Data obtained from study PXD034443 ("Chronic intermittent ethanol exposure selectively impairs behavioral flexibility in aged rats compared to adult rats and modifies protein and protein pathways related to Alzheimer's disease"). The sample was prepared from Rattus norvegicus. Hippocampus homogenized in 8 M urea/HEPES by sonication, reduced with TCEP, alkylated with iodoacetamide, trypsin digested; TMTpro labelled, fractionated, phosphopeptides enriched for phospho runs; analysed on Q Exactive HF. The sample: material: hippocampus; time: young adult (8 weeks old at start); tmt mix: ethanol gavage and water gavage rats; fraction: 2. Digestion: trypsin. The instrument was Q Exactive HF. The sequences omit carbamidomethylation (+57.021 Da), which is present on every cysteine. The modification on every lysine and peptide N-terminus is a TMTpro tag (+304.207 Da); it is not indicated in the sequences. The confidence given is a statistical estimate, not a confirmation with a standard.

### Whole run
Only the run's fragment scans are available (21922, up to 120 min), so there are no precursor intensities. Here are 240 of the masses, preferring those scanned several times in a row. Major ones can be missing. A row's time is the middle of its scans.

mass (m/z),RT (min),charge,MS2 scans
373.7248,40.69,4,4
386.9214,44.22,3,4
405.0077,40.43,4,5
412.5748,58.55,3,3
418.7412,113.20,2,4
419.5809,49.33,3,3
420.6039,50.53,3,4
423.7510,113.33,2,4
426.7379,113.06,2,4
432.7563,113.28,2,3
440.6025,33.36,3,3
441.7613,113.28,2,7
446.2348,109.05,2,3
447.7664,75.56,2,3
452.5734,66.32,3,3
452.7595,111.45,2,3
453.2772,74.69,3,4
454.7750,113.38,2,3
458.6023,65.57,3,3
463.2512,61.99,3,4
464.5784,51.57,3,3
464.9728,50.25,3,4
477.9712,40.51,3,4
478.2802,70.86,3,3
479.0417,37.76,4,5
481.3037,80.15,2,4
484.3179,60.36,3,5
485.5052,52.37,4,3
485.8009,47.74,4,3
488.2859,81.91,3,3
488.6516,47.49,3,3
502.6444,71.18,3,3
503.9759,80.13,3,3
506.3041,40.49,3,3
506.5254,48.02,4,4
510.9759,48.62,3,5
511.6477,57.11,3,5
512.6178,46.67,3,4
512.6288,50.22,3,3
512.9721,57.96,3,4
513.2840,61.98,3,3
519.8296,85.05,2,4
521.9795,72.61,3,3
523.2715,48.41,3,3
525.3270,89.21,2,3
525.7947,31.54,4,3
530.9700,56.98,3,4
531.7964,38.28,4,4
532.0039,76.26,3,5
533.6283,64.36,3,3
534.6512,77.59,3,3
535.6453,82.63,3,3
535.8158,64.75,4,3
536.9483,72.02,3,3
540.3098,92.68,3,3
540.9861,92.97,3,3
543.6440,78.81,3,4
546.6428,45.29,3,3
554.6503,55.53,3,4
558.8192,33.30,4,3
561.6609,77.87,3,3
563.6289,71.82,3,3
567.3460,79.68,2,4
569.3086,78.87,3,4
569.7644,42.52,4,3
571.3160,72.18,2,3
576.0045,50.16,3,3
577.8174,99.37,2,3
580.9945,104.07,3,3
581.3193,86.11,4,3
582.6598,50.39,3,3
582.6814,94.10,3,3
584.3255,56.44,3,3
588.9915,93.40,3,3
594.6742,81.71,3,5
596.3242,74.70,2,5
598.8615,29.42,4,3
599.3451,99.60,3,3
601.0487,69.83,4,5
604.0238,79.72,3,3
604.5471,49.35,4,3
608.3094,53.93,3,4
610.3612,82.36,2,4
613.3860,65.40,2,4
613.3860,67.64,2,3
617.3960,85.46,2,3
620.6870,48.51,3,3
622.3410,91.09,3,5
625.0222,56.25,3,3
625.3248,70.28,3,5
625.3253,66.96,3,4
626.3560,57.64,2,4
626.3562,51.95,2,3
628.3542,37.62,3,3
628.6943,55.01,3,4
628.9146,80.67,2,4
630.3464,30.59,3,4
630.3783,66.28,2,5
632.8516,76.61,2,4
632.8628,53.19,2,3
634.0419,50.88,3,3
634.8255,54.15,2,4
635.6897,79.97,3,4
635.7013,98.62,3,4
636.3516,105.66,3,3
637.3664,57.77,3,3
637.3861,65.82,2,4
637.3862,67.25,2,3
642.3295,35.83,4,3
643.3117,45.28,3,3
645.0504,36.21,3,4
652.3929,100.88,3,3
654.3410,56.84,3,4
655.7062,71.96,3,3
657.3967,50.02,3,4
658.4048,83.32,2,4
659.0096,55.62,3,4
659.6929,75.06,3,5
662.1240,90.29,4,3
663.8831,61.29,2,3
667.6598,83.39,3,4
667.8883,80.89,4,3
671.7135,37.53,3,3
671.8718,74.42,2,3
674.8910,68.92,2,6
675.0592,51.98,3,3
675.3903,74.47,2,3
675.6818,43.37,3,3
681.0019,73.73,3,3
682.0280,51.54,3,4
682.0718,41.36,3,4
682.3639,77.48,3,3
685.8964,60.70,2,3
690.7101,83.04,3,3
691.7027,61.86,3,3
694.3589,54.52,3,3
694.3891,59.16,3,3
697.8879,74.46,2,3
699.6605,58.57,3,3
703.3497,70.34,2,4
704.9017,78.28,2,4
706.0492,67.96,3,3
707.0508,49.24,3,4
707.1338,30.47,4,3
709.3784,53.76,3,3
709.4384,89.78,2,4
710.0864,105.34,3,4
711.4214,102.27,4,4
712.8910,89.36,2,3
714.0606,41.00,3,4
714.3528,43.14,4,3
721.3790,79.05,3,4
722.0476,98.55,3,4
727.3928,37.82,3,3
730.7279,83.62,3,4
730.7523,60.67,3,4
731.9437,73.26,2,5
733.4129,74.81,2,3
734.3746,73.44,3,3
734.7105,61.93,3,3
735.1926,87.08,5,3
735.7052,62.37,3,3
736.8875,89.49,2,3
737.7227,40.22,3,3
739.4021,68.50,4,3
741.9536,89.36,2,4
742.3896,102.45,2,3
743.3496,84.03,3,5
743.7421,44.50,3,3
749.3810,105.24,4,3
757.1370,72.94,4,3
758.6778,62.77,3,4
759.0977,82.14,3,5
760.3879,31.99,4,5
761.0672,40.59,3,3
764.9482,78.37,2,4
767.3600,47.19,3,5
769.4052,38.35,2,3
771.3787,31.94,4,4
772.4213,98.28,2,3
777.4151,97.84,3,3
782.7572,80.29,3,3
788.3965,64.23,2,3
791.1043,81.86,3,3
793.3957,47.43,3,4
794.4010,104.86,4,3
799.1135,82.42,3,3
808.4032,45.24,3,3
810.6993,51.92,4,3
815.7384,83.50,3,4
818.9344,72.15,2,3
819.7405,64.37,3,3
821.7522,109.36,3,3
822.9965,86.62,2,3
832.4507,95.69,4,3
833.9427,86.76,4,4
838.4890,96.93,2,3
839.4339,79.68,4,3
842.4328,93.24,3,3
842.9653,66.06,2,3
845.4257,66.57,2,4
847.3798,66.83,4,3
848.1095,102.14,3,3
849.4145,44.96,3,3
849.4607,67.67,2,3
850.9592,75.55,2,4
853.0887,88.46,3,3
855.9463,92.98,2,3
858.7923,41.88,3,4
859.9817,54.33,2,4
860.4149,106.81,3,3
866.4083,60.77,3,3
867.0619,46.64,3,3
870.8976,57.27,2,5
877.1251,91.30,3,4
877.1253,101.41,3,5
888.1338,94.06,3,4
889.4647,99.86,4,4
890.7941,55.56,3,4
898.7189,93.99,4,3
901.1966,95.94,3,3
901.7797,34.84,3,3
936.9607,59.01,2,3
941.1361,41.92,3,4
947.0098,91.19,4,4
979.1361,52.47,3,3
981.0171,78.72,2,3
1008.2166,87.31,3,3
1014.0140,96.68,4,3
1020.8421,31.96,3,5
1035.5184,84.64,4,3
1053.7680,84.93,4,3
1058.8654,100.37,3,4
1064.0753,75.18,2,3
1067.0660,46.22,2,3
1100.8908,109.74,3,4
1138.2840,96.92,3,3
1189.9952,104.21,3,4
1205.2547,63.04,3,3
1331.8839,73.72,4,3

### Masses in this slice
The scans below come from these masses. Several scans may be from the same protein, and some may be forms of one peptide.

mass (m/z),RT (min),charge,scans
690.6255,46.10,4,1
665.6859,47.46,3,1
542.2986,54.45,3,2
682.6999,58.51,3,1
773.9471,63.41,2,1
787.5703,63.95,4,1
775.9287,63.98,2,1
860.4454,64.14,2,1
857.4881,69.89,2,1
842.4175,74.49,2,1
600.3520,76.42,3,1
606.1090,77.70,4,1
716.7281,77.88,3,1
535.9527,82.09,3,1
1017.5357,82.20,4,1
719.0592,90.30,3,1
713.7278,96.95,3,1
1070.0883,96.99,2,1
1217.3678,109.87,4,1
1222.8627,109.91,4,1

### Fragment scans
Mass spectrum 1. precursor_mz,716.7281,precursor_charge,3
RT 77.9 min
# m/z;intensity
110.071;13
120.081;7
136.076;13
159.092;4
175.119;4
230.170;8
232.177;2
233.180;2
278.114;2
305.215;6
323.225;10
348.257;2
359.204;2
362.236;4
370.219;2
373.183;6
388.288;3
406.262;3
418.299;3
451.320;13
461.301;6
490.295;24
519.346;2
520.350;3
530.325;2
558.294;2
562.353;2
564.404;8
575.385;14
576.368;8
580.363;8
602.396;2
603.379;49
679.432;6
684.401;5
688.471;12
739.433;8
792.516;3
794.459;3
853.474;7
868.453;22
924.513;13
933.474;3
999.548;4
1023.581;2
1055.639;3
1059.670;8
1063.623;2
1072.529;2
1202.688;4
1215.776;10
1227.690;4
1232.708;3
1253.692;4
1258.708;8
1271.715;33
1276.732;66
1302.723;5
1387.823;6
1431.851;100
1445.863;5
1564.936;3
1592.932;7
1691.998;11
Peaks accounted for: 451.320 = y1 +K, 580.363 = y2 +E, 679.432 = y3 +V, 794.459 = y4 +D, 576.368 = b3 +ASL, 739.433 = b4 +Y, 853.474 = b5 +N, 924.513 = b6 +A, 1023.581 = b7 +V, 562.353 = y2-H2O, 348.257 = a1, 136.076 = imm(Y), 305.215 = whole tag
Leading candidate: ASLYNAVTTEDVEK
Reliability: 0.90

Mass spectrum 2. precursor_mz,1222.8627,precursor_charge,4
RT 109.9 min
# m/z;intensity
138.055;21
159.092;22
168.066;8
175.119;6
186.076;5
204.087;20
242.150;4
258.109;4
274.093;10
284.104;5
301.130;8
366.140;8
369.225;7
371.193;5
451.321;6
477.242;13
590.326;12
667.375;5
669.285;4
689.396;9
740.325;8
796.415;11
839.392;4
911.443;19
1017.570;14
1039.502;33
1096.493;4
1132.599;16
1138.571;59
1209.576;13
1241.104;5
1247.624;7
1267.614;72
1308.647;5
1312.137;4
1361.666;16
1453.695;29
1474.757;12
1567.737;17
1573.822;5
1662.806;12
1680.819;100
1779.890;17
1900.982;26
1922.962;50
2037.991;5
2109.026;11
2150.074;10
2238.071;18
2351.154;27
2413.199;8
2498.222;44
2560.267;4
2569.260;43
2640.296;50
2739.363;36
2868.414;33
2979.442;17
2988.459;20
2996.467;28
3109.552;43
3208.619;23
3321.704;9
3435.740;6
Peaks accounted for: 175.119 = y1 +R, 477.242 = y4 +TSN, 590.326 = y5 +I, 689.396 = y6 +V, 1017.570 = y9 +NTI, 1132.599 = y10 +D, 1247.624 = y11 +D, 1361.666 = y12 +N, 1474.757 = y13 +L, 1573.822 = y14 +V, 1900.982 = y17 +PVM, 2037.991 = y18 +D(na), 2109.026 = y19 +A, 2238.071 = y20 +E, 2351.154 = y21 +I, 2498.222 = y22 +F, 2569.260 = y23 +A, 2640.296 = y24 +A, 2739.363 = y25 +V, 2868.414 = y26 +E, 2996.467 = y27 +Q, 3109.552 = y28 +L, 3208.619 = y29 +V, 3321.704 = y30 +L, 3435.740 = y31 +N, 667.375 = b3 +FNT, 796.415 = b4 +E, 911.443 = b5 +D, 1039.502 = b6 +Q, 1138.571 = b7 +V, 1267.614 = b8 +E, 1453.695 = b9 +W, 1567.737 = b10 +N, 1680.819 = b11 +L, 1779.890 = b12 +V, 2150.074 = b15 +LQE, 2988.459 = b23, 1241.104 = y22-NH3 2+, 1312.137 = y24-NH3 2+, 2979.442 = y27-NH3, 1662.806 = b11-H2O, 242.150 = int LQ, 258.109 = int QE, 301.130 = int WN, 371.193 = int LQE, 159.092 = imm(W)
Leading candidate: FNTEDQVEWNLVLQEVAAFIEADPVMVLNDDNTIVITSNR with a sodium ion in place of a proton (+21.982 Da) (unlocalised)
Reliability: 0.90

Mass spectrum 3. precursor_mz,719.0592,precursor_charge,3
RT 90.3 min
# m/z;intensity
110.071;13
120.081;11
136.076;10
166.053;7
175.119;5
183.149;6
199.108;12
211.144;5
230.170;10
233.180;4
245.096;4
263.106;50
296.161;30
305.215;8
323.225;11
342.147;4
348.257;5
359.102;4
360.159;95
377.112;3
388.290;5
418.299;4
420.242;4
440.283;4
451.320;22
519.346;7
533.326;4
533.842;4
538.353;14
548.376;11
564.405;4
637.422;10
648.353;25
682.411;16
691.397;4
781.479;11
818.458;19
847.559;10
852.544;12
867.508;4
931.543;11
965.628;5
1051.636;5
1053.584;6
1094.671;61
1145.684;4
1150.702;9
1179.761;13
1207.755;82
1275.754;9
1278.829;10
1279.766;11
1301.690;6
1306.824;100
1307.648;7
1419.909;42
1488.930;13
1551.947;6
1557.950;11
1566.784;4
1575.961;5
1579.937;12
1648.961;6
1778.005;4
Peaks accounted for: 166.053 = y1 +M(ox), 263.106 = y2 +P, 360.159 = y3 +P, 852.544 = b2 +KD, 965.628 = b3 +L, 1094.671 = b4 +E, 1207.755 = b5 +I, 1306.824 = b6 +V, 1419.909 = b7 +L, 1579.937 = b8 +C, 199.108 = y2-CH4SO, 245.096 = y2-H2O, 296.161 = y3-CH4SO, 342.147 = y3-H2O, 1648.961 = b9-H2O, 1778.005 = b10-H2O, 1179.761 = a5, 1278.829 = a6, 1551.947 = a8, 359.102 = int CSE-H2O, 377.112 = int CSE, 305.215 = whole tag
Leading candidate: KDLEIVLCSEPPM(ox)
Reliability: 0.95

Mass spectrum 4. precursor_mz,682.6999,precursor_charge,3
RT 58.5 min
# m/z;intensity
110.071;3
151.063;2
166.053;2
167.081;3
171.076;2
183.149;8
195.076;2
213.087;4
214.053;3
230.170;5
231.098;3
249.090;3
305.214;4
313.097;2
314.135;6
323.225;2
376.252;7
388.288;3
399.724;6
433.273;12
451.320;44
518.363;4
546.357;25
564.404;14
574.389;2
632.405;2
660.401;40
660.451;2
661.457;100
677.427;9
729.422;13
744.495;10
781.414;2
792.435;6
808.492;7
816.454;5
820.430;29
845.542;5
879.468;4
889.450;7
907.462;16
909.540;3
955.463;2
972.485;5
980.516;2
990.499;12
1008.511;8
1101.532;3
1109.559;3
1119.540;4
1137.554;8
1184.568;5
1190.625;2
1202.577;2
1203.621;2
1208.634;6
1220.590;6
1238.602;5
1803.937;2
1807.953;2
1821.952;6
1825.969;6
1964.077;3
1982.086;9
Peaks accounted for: 451.320 = y1 +K, 564.404 = y2 +I, 661.457 = y3 +P, 808.492 = y4 +M(ox), 909.540 = y5 +T, 376.252 = b1 +A, 433.273 = b2 +G, 546.357 = b3 +L, 660.401 = b4 +N, 820.430 = b5 +C, 907.462 = b6 +S, 1008.511 = b7 +T, 1137.554 = b8 +E, 1238.602 = b9 +T, 744.495 = y4-CH4SO, 845.542 = y5-CH4SO, 889.450 = b6-H2O, 990.499 = b7-H2O, 1119.540 = b8-H2O, 1220.590 = b9-H2O, 518.363 = a3, 632.405 = a4, 792.435 = a5, 879.468 = a6, 980.516 = a7, 1109.559 = a8, 213.087 = int TE-H2O, 231.098 = int TE, 249.090 = int TM(ox), 305.214 = whole tag
Leading candidate: AGLNCSTETM(ox)PIK
Reliability: 0.99

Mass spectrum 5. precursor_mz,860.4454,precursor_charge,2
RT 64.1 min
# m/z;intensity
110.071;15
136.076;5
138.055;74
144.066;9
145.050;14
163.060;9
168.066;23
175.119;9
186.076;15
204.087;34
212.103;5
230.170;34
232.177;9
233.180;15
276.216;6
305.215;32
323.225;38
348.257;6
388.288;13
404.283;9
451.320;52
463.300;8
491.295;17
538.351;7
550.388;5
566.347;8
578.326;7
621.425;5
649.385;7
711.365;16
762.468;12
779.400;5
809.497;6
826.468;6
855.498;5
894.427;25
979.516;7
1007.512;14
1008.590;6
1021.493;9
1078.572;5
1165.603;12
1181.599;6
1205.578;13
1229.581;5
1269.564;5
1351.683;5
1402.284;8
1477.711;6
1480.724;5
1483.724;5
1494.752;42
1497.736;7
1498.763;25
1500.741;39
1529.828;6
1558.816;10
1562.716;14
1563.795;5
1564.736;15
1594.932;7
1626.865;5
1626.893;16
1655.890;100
Peaks accounted for: 451.320 = y1 +K, 566.347 = y2 +D, 826.468 = y4 +LM(ox), 491.295 = b1 +W, 578.326 = b2 +S, 779.400 = b4 +SN, 894.427 = b5 +D, 1007.512 = b6 +L, 1269.564 = b8 +M(ox)D, 649.385 = y3-CH4SO, 762.468 = y4-CH4SO, 1078.572 = y7-CH4SO, 1165.603 = y8-CH4SO, 1205.578 = b8-CH4SO, 463.300 = a1, 979.516 = a6, 305.215 = whole tag
Leading candidate: WSSNDLM(ox)DK
Reliability: 0.99

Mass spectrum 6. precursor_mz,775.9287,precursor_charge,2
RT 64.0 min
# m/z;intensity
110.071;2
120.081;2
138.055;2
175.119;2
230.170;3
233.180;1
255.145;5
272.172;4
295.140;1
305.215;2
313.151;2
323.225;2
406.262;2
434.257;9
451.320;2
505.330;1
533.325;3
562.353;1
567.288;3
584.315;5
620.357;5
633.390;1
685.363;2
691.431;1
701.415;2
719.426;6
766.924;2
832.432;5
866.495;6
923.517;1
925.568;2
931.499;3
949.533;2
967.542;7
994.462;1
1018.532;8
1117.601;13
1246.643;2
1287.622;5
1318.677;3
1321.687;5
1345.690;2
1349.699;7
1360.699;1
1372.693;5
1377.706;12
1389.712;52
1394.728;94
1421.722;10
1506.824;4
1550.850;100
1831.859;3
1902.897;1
Peaks accounted for: 175.119 = y1 +R, 272.172 = y2 +P, 584.315 = y5 +PSQ, 685.363 = y6 +T, 832.432 = y7 +F, 931.499 = y8 +V, 1018.532 = y9 +S, 1117.601 = y10 +V, 434.257 = b1 +E, 533.325 = b2 +V, 620.357 = b3 +S, 719.426 = b4 +V, 866.495 = b5 +F, 967.542 = b6 +T, 255.145 = y2-NH3, 567.288 = y5-NH3, 701.415 = b4-H2O, 949.533 = b6-H2O, 406.262 = a1, 505.330 = a2, 691.431 = a4, 766.924 = precursor-H2O 2+, 1550.850 = precursor, 295.140 = int PSQ-H2O, 313.151 = int PSQ, 120.081 = imm(F), 305.215 = whole tag
Leading candidate: EVSVFTPSQPR
Reliability: 0.99

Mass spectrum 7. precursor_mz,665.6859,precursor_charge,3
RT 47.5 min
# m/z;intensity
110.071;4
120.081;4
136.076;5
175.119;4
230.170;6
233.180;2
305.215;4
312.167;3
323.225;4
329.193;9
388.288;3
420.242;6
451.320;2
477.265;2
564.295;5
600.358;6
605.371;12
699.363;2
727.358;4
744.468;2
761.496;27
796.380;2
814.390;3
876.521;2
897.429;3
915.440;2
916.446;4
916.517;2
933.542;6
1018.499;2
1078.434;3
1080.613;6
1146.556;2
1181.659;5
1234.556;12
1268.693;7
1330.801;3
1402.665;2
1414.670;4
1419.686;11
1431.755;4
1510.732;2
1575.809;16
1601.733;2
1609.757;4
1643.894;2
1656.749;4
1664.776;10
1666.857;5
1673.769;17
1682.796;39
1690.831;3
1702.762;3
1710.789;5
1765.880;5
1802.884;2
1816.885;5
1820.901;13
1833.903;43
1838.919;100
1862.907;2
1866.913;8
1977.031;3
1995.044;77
Peaks accounted for: 175.119 = y1 +R, 329.193 = y3 +PG, 761.496 = y4 +K, 876.521 = y5 +D, 933.542 = y6 +G, 1080.613 = y7 +F, 1181.659 = y8 +T, 1268.693 = y9 +S, 1431.755 = y10 +Y, 1575.809 = y12 +GS, 420.242 = b1 +D, 477.265 = b2 +G, 564.295 = b3 +S, 727.358 = b4 +Y, 814.390 = b5 +S, 915.440 = b6 +T, 1234.556 = b9 +FGD, 1666.857 = b10 +K, 312.167 = y3-NH3, 744.468 = y4-NH3, 916.517 = y6-NH3, 796.380 = b5-H2O, 897.429 = b6-H2O, 699.363 = a4, 1995.044 = precursor, 120.081 = imm(F), 136.076 = imm(Y), 305.215 = whole tag
Leading candidate: DGSYSTFGDKPGR
Reliability: 0.99

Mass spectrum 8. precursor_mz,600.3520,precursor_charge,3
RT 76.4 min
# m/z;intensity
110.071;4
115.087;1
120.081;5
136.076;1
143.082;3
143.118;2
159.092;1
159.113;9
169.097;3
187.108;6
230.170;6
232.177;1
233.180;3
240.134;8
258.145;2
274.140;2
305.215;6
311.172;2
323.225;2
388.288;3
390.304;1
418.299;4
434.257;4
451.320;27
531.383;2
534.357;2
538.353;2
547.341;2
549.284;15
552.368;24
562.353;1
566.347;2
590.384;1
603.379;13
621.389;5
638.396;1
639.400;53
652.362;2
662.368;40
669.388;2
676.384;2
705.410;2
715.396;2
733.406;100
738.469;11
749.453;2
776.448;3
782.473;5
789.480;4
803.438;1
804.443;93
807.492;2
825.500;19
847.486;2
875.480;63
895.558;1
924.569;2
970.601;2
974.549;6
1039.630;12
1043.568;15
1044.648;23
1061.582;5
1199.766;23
Peaks accounted for: 451.320 = y1 +K, 552.368 = y2 +T, 639.400 = y3 +S, 738.469 = y4 +V, 825.500 = y5 +S, 924.569 = y6 +V, 434.257 = b1 +E, 549.284 = b2 +D, 662.368 = b3 +L, 733.406 = b4 +A, 804.443 = b5 +A, 875.480 = b6 +A, 974.549 = b7 +V, 1061.582 = b8 +S, 534.357 = y2-H2O, 621.389 = y3-H2O, 807.492 = y5-H2O, 715.396 = b4-H2O, 1043.568 = b8-H2O, 705.410 = a4, 776.448 = a5, 847.486 = a6, 115.087 = int AA-CO, 143.082 = int AA, 159.113 = int VS-CO, 169.097 = int VS-H2O, 187.108 = int VS, 240.134 = int AVS-H2O, 258.145 = int AVS, 274.140 = int SVS, 305.215 = whole tag
Leading candidate: EDLAAAVSVSTK
Reliability: 0.99

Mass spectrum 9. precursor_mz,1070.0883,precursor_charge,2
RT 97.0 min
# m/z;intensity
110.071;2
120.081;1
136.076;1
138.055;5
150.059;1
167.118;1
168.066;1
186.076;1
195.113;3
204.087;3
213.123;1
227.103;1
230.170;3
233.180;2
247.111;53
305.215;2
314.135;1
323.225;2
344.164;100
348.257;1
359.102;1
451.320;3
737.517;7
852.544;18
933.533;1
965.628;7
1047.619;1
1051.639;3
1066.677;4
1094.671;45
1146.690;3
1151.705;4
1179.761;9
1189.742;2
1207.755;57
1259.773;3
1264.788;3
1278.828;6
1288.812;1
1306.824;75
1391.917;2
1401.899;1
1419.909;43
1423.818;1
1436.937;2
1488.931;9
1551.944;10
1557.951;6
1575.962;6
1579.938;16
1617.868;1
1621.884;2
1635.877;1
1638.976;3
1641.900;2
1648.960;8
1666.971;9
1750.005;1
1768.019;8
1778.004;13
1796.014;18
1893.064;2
Relative to scan 3, the neutral mass is about 15.99 Da lighter. Recurring here: scan 3's b2, b3, b4, b5, b6, b7 and b8. Shifted by that mass: that scan's y1 to 150.059, y2 to 247.111, y3 to 344.164.
Peaks accounted for: 150.059 = y1 +M, 247.111 = y2 +P, 344.164 = y3 +P, 737.517 = b1 +K, 852.544 = b2 +D, 965.628 = b3 +L, 1094.671 = b4 +E, 1207.755 = b5 +I, 1306.824 = b6 +V, 1419.909 = b7 +L, 1579.938 = b8 +C, 1666.971 = b9 +S, 1796.014 = b10 +E, 1893.064 = b11 +P, 1189.742 = b5-H2O, 1288.812 = b6-H2O, 1401.899 = b7-H2O, 1648.960 = b9-H2O, 1778.004 = b10-H2O, 1066.677 = a4, 1179.761 = a5, 1278.828 = a6, 1391.917 = a7, 1551.944 = a8, 1638.976 = a9, 1768.019 = a10, 167.118 = int PP-CO, 195.113 = int PP, 227.103 = int EP, 314.135 = int SEP, 305.215 = whole tag
Leading candidate: KDLEIVLCSEPPM
Reliability: 0.99

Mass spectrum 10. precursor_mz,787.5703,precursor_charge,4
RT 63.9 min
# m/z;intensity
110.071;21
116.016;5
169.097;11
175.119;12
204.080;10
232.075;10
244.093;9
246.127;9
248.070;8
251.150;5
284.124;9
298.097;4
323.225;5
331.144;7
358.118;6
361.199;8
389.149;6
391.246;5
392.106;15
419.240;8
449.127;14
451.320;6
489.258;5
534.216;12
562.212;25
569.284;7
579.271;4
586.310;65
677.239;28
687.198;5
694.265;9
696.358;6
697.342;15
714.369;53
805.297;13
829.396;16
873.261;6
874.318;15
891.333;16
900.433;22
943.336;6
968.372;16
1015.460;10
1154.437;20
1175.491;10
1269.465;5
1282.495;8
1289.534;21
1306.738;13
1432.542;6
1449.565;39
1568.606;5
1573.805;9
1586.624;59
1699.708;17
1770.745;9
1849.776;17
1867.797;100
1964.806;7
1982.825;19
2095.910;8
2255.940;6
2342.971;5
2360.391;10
Peaks accounted for: no ion series assigned
Leading candidate: none found

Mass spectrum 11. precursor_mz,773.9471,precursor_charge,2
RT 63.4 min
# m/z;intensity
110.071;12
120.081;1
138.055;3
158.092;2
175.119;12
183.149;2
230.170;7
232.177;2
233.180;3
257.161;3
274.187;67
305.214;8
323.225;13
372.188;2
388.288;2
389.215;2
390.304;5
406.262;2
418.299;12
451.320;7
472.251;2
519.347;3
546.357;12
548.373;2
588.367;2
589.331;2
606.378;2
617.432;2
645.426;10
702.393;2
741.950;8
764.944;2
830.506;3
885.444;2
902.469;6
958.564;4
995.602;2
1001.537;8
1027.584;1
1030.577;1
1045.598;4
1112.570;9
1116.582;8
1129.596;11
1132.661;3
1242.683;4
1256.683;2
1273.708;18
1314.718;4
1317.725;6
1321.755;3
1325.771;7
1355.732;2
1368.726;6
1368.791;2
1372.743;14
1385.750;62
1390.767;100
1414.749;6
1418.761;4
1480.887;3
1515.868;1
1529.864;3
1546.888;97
Peaks accounted for: 175.119 = y1 +R, 274.187 = y2 +V, 389.215 = y3 +D, 589.331 = y5 +SI, 902.469 = y8 +QGQ, 1001.537 = y9 +V, 1129.596 = y10 +Q, 418.299 = b1 +L, 546.357 = b2 +Q, 645.426 = b3 +V, 830.506 = b5 +QG, 958.564 = b6 +Q, 1045.598 = b7 +S, 1273.708 = b9 +ID, 158.092 = y1-NH3, 257.161 = y2-NH3, 372.188 = y3-NH3, 885.444 = y8-NH3, 1112.570 = y10-NH3, 1027.584 = b7-H2O, 1256.683 = b9-NH3, 390.304 = a1, 617.432 = a3, 764.944 = precursor-H2O 2+, 1546.888 = precursor, 305.214 = whole tag
Leading candidate: LQVQGQSIDVR
Reliability: 0.99

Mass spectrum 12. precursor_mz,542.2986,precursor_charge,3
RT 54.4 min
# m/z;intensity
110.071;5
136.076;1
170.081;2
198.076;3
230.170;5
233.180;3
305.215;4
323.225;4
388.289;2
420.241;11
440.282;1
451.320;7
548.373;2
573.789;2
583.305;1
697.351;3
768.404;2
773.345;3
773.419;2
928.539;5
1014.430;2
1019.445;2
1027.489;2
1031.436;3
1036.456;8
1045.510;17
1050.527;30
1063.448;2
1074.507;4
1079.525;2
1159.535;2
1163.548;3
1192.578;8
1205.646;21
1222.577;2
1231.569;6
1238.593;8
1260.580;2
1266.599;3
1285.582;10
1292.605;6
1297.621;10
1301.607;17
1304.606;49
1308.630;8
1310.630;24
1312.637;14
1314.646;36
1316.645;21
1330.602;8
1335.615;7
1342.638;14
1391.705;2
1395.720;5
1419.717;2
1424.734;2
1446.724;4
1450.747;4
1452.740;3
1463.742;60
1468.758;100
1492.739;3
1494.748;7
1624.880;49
Peaks accounted for: no ion series assigned
Leading candidate: no confident match

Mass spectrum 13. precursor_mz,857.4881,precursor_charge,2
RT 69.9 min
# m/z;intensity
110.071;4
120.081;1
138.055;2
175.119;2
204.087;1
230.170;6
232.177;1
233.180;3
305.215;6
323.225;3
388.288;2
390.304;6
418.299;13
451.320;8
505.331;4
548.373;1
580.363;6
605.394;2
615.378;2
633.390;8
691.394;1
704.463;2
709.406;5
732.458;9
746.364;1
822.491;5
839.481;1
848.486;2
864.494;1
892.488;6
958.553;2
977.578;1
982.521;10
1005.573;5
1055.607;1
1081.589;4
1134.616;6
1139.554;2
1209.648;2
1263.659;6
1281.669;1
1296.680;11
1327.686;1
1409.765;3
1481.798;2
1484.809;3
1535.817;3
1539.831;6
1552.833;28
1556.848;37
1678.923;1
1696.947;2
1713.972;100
Peaks accounted for: 451.320 = y1 +K, 580.363 = y2 +E, 709.406 = y3 +E, 822.491 = y4 +L, 982.521 = y5 +C, 1081.589 = y6 +V, 1209.648 = y7 +Q, 1296.680 = y8 +S, 418.299 = b1 +I, 505.331 = b2 +S, 633.390 = b3 +Q, 732.458 = b4 +V, 892.488 = b5 +C, 1005.573 = b6 +L, 1134.616 = b7 +E, 1263.659 = b8 +E, 691.394 = y3-H2O, 615.378 = b3-H2O, 390.304 = a1, 605.394 = a3, 704.463 = a4, 864.494 = a5, 977.578 = a6, 848.486 = precursor-H2O 2+, 1713.972 = precursor, 305.215 = whole tag
Leading candidate: ISQVCLEEK
Reliability: 0.99

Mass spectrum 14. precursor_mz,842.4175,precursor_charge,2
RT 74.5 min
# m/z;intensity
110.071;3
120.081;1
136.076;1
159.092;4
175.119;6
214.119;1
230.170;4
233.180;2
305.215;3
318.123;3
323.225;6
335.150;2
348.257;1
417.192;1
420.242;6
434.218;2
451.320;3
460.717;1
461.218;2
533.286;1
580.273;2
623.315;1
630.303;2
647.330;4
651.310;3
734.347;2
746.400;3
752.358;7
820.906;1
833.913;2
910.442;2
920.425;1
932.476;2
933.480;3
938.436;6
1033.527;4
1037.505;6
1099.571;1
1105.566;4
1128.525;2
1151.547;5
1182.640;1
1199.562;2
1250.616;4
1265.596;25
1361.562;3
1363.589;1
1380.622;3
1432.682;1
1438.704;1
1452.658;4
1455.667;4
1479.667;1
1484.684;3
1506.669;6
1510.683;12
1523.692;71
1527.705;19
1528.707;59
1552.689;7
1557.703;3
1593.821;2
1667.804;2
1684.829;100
Peaks accounted for: 175.119 = y1 +R, 335.150 = y2 +C, 434.218 = y3 +V, 533.286 = y4 +V, 647.330 = y5 +N, 746.400 = y6 +V, 932.476 = y7 +W, 1033.527 = y8 +T, 420.242 = b1 +D, 580.273 = b2 +C, 651.310 = b3 +A, 752.358 = b4 +T, 938.436 = b5 +W, 1037.505 = b6 +V, 1151.547 = b7 +N, 1250.616 = b8 +V, 318.123 = y2-NH3, 417.192 = y3-NH3, 630.303 = y5-NH3, 734.347 = b4-H2O, 920.425 = b5-H2O, 623.315 = a3, 910.442 = a5, 159.092 = imm(W), 305.215 = whole tag
Leading candidate: DCATWVNVVCR
Reliability: 0.99

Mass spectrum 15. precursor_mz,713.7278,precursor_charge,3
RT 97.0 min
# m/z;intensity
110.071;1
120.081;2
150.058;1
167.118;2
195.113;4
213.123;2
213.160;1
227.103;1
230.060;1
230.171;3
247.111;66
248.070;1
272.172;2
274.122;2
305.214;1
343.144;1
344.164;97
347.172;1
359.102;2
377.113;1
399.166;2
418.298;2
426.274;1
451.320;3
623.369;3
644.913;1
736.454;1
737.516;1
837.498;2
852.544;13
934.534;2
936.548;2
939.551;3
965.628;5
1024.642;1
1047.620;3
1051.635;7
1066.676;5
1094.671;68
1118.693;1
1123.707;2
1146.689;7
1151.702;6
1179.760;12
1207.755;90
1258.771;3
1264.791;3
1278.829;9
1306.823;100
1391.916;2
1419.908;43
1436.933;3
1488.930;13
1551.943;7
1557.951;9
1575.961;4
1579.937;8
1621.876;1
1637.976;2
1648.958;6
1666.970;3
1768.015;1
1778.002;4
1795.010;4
The same neutral mass as scan 9, at another charge and at about the same time. Recurring here: scan 9's b5, b6, b7, b8, b9, y1, y2 and y3.
Peaks accounted for: 150.058 = y1 +M, 247.111 = y2 +P, 344.164 = y3 +P, 737.516 = b1 +K, 852.544 = b2 +D, 965.628 = b3 +L, 1094.671 = b4 +E, 1207.755 = b5 +I, 1306.823 = b6 +V, 1419.908 = b7 +L, 1579.937 = b8 +C, 1666.970 = b9 +S, 644.913 = b6-H2O 2+, 1648.958 = b9-H2O, 1778.002 = b10-H2O, 1066.676 = a4, 1179.760 = a5, 1278.829 = a6, 1391.916 = a7, 1551.943 = a8, 167.118 = int PP-CO, 195.113 = int PP, 213.160 = int IV, 227.103 = int EP, 230.060 = int CS-H2O, 248.070 = int CS, 274.122 = int LC, 359.102 = int CSE-H2O, 377.113 = int CSE, 305.214 = whole tag
Leading candidate: KDLEIVLCSEPPM
Reliability: 0.99

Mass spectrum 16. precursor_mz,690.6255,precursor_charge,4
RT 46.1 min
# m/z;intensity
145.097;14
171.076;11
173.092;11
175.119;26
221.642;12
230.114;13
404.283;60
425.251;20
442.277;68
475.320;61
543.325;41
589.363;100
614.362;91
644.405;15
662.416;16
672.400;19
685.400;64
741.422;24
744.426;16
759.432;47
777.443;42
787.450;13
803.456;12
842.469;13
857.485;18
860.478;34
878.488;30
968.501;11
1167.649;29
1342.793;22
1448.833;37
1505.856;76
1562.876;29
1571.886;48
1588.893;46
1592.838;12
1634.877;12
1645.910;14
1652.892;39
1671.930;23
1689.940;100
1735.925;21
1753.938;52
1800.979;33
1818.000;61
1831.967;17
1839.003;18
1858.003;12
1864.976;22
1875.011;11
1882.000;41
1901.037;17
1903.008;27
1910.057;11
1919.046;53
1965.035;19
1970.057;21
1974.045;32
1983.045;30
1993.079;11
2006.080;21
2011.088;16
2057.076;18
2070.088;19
Peaks accounted for: 175.119 = y1 +R, 442.277 = y4 +PAV, 221.642 = y4 2+, 543.325 = y5 +T, 614.362 = y6 +A, 685.400 = y7 +A, 857.485 = y9 +AT, 1167.649 = y13, 1448.833 = y15 +PR(me2), 1505.856 = y16 +G, 1652.892 = y17 +M(ox), 1753.938 = y18 +T, 1882.000 = y19 +Q, 1983.045 = y20 +T, 2070.088 = y21 +S, 404.283 = b1 +V, 475.320 = b2 +A, 589.363 = b3 +N, 777.443 = b5 +TS, 878.488 = b6 +T, 1592.838 = b12, 1831.967 = b15 +PAA, 1903.008 = b16 +A, 1974.045 = b17 +A, 425.251 = y4-NH3, 744.426 = y16-H2O 2+, 1588.893 = y17-CH4SO, 1634.877 = y17-H2O, 1689.940 = y18-CH4SO, 1735.925 = y18-H2O, 1818.000 = y19-CH4SO, 1864.976 = y19-NH3, 1919.046 = y20-CH4SO, 1965.035 = y20-H2O, 2006.080 = y21-CH4SO, 672.400 = b4-H2O, 759.432 = b5-H2O, 860.478 = b6-H2O, 1839.003 = b16-CH4SO, 2011.088 = b18-CH4SO, 2057.076 = b18-H2O, 1875.011 = a16, 145.097 = int AT-CO, 173.092 = int AT, 230.114 = int TQ
Leading candidate: VANTSTQTM(ox)GPR(me2)PAAAATAATPAVR
Reliability: 0.80
Other contenders: something unlisted [0.20]

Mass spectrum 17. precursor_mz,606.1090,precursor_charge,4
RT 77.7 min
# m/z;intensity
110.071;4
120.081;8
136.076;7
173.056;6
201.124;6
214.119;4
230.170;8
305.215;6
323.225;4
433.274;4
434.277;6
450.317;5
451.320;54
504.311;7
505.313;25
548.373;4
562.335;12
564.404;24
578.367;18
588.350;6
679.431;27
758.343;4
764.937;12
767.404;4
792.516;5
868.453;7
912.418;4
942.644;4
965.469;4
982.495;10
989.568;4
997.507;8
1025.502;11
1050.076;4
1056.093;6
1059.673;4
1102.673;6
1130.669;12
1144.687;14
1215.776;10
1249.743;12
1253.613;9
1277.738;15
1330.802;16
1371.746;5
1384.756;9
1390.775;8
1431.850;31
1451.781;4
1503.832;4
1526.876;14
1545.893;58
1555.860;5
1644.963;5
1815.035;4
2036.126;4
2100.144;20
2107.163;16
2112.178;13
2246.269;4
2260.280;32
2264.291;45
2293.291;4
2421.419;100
Peaks accounted for: no ion series assigned
Leading candidate: no reliable match

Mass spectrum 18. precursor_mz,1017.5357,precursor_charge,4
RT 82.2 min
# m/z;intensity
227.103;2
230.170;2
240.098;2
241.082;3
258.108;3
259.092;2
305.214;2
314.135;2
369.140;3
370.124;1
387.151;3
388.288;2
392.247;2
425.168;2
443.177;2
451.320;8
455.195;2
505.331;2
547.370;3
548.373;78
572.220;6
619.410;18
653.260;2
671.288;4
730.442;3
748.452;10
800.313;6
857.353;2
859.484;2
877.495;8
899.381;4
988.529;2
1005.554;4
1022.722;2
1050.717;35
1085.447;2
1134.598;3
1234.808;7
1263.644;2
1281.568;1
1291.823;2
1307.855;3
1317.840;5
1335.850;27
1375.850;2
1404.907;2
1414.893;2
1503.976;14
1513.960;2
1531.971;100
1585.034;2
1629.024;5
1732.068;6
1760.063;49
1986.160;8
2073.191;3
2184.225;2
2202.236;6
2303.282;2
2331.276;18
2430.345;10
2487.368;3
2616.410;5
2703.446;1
Peaks accounted for: 451.320 = y1 +K, 548.373 = y2 +P, 619.410 = y3 +A, 748.452 = y4 +E, 877.495 = y5 +E, 1005.554 = y6 +Q, 1134.598 = y7 +E, 1263.644 = y8 +E, 392.247 = b1 +S, 505.331 = b2 +I, 1050.717 = b4 +LK, 1234.808 = b6 +PS, 1335.850 = b7 +T, 1531.971 = b9 +PV, 1629.024 = b10 +P, 1760.063 = b11 +M, 1986.160 = b13 +PE, 2073.191 = b14 +S, 2202.236 = b15 +E, 2331.276 = b16 +E, 2430.345 = b17 +V, 2487.368 = b18 +G, 2616.410 = b19 +E, 2703.446 = b20 +S, 730.442 = y4-H2O, 859.484 = y5-H2O, 988.529 = y6-NH3, 1317.840 = b7-H2O, 1414.893 = b8-H2O, 1513.960 = b9-H2O, 2184.225 = b15-H2O, 1022.722 = a4, 1307.855 = a7, 1503.976 = a9, 1732.068 = a11, 2303.282 = a16, 227.103 = int PE, 240.098 = int EQ-H2O, 241.082 = int EE-H2O, 258.108 = int EQ, 259.092 = int EE, 314.135 = int PES, 369.140 = int EEQ-H2O, 387.151 = int EEQ, 443.177 = int PESE, 455.195 = int PMPE, 572.220 = int PESEE, 671.288 = int PESEEV, 305.214 = whole tag
Leading candidate: SILKPSTPVPMPESEEVGESTEEQEEAPK
Reliability: 0.99

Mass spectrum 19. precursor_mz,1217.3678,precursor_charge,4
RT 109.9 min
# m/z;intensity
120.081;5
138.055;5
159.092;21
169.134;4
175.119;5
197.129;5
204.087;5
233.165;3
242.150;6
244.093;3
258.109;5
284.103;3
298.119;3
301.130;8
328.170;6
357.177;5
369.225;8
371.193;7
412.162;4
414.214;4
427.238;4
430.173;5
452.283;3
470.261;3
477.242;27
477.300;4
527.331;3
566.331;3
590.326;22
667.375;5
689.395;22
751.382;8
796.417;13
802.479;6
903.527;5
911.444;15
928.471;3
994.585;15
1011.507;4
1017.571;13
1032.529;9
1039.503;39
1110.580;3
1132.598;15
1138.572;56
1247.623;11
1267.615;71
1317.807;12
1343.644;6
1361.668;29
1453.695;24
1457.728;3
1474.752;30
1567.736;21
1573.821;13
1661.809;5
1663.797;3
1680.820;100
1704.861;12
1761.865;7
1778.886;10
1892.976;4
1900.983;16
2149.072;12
Against scan 2, this peptide measures about 21.98 Da lighter. Recurring here: that scan's y6, y9, y10, y11, y12, y13, y14 and y17.
Peaks accounted for: 175.119 = y1 +R, 477.242 = y4 +TSN, 590.326 = y5 +I, 689.395 = y6 +V, 802.479 = y7 +I, 903.527 = y8 +T, 1017.571 = y9 +N, 1132.598 = y10 +D, 1247.623 = y11 +D, 1361.668 = y12 +N, 1474.752 = y13 +L, 1573.821 = y14 +V, 1704.861 = y15 +M, 1900.983 = y17 +PV, 452.283 = b1 +F, 566.331 = b2 +N, 667.375 = b3 +T, 796.417 = b4 +E, 911.444 = b5 +D, 1039.503 = b6 +Q, 1138.572 = b7 +V, 1267.615 = b8 +E, 1453.695 = b9 +W, 1567.736 = b10 +N, 1680.820 = b11 +L, 1892.976 = b13 +VL, 1457.728 = y13-NH3, 1663.797 = b11-NH3, 1761.865 = b12-H2O, 1011.507 = a6, 1110.580 = a7, 169.134 = int PV-CO, 197.129 = int PV, 242.150 = int LQ, 244.093 = int DQ, 258.109 = int QE, 301.130 = int WN, 328.170 = int PVM, 357.177 = int QVE, 371.193 = int LQE, 412.162 = int EWN-H2O, 414.214 = int WNL, 427.238 = int PVMV, 430.173 = int EWN, 470.261 = int VLQE, 120.081 = imm(F), 159.092 = imm(W)
Leading candidate: FNTEDQVEWNLVLQEVAAFIEADPVMVLNDDNTIVITSNR
Reliability: 0.99

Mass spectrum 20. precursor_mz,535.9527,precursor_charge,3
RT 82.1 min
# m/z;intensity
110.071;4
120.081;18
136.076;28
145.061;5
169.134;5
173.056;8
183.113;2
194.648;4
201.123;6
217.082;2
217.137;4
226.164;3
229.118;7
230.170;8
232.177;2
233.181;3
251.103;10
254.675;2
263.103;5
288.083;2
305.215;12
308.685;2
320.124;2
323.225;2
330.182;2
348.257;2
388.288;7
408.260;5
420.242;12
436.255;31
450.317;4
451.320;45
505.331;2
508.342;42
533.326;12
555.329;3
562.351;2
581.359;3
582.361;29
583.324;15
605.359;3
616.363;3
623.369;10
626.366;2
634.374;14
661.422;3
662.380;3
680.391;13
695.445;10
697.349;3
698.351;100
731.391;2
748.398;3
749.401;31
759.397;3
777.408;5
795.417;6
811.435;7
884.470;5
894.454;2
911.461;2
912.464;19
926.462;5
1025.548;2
Peaks accounted for: 451.320 = y1 +K, 226.164 = y1 2+, 508.342 = y2 +G, 254.675 = y2 2+, 623.369 = y3 +D, 680.391 = y4 +G, 795.417 = y5 +N(deam), 436.255 = b1 +M, 583.324 = b2 +F, 698.351 = b3 +D, 811.435 = b4 +L, 926.462 = b5 +N(deam), 605.359 = y3-H2O, 662.380 = y4-H2O, 777.408 = y5-H2O, 408.260 = a1, 555.329 = a2, 145.061 = int N(deam)G-CO, 173.056 = int N(deam)G, 201.123 = int DL-CO, 229.118 = int DL, 263.103 = int FD, 288.083 = int N(deam)GD, 120.081 = imm(F), 305.215 = whole tag
Leading candidate: MFDLN(deam)GDGK
Reliability: 0.99

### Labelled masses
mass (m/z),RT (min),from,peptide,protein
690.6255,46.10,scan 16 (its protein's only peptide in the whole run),VANTSTQTM(ox)GPR(me2)PAAAATAATPAVR (uncertain),"Pabpc1, if the peptide is right (rests on one peptide)"
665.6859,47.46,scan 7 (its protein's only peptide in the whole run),DGSYSTFGDKPGR,A2m (rests on one peptide)
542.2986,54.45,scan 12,unknown,-
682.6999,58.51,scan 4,AGLNCSTETM(ox)PIK,Eif2s1
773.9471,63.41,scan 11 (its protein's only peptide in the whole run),LQVQGQSIDVR,Slc25a14 (rests on one peptide)
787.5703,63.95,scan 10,unknown,-
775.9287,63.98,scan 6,EVSVFTPSQPR,Pitpnm2
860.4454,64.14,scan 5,WSSNDLM(ox)DK,Pitpnm2
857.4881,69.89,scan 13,ISQVCLEEK,Fry
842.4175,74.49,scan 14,DCATWVNVVCR,Fry
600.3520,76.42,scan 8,EDLAAAVSVSTK,Tjp2
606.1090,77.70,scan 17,unknown,-
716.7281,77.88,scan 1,ASLYNAVTTEDVEK,Psat1
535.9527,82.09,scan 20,MFDLN(deam)GDGK,Calb2
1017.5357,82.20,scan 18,SILKPSTPVPMPESEEVGESTEEQEEAPK,Tjp2
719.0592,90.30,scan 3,KDLEIVLCSEPPM(ox),Calb2
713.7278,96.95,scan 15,KDLEIVLCSEPPM,Calb2
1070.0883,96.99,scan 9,KDLEIVLCSEPPM,Calb2
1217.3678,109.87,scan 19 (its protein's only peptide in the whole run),FNTEDQVEWNLVLQEVAAFIEADPVMVLNDDNTIVITSNR,Scai (rests on one peptide)
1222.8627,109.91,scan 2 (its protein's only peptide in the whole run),"FNTEDQVEWNLVLQEVAAFIEADPVMVLNDDNTIVITSNR and a sodium ion in place of a proton (+21.982 Da), position not fixed by the fragments",Scai (rests on one peptide)

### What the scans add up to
- Scans 3, 9, 15 and 20: 2 peptides of Calretinin (Calb2, P47728). These scans cover residues 162-170 and 259-271 of its 271 residues.
- Scans 5 and 6: 2 peptides of Phosphatidylinositol transfer protein, membrane-associated 2 (Pitpnm2, A0A8I6AUE0). These scans cover residues 363-371 and 1012-1022 of its 1385 residues.
- Scans 8 and 18: 2 peptides of Tight junction protein 2 (Tjp2, A0ABK0LFN1). These scans cover residues 752-763 and 1091-1119 of its 1234 residues.
- Scans 13 and 14: 2 peptides of Furry-like protein (Fry, C0IXW5). These scans cover residues 2169-2177 and 2199-2209 of its 3011 residues.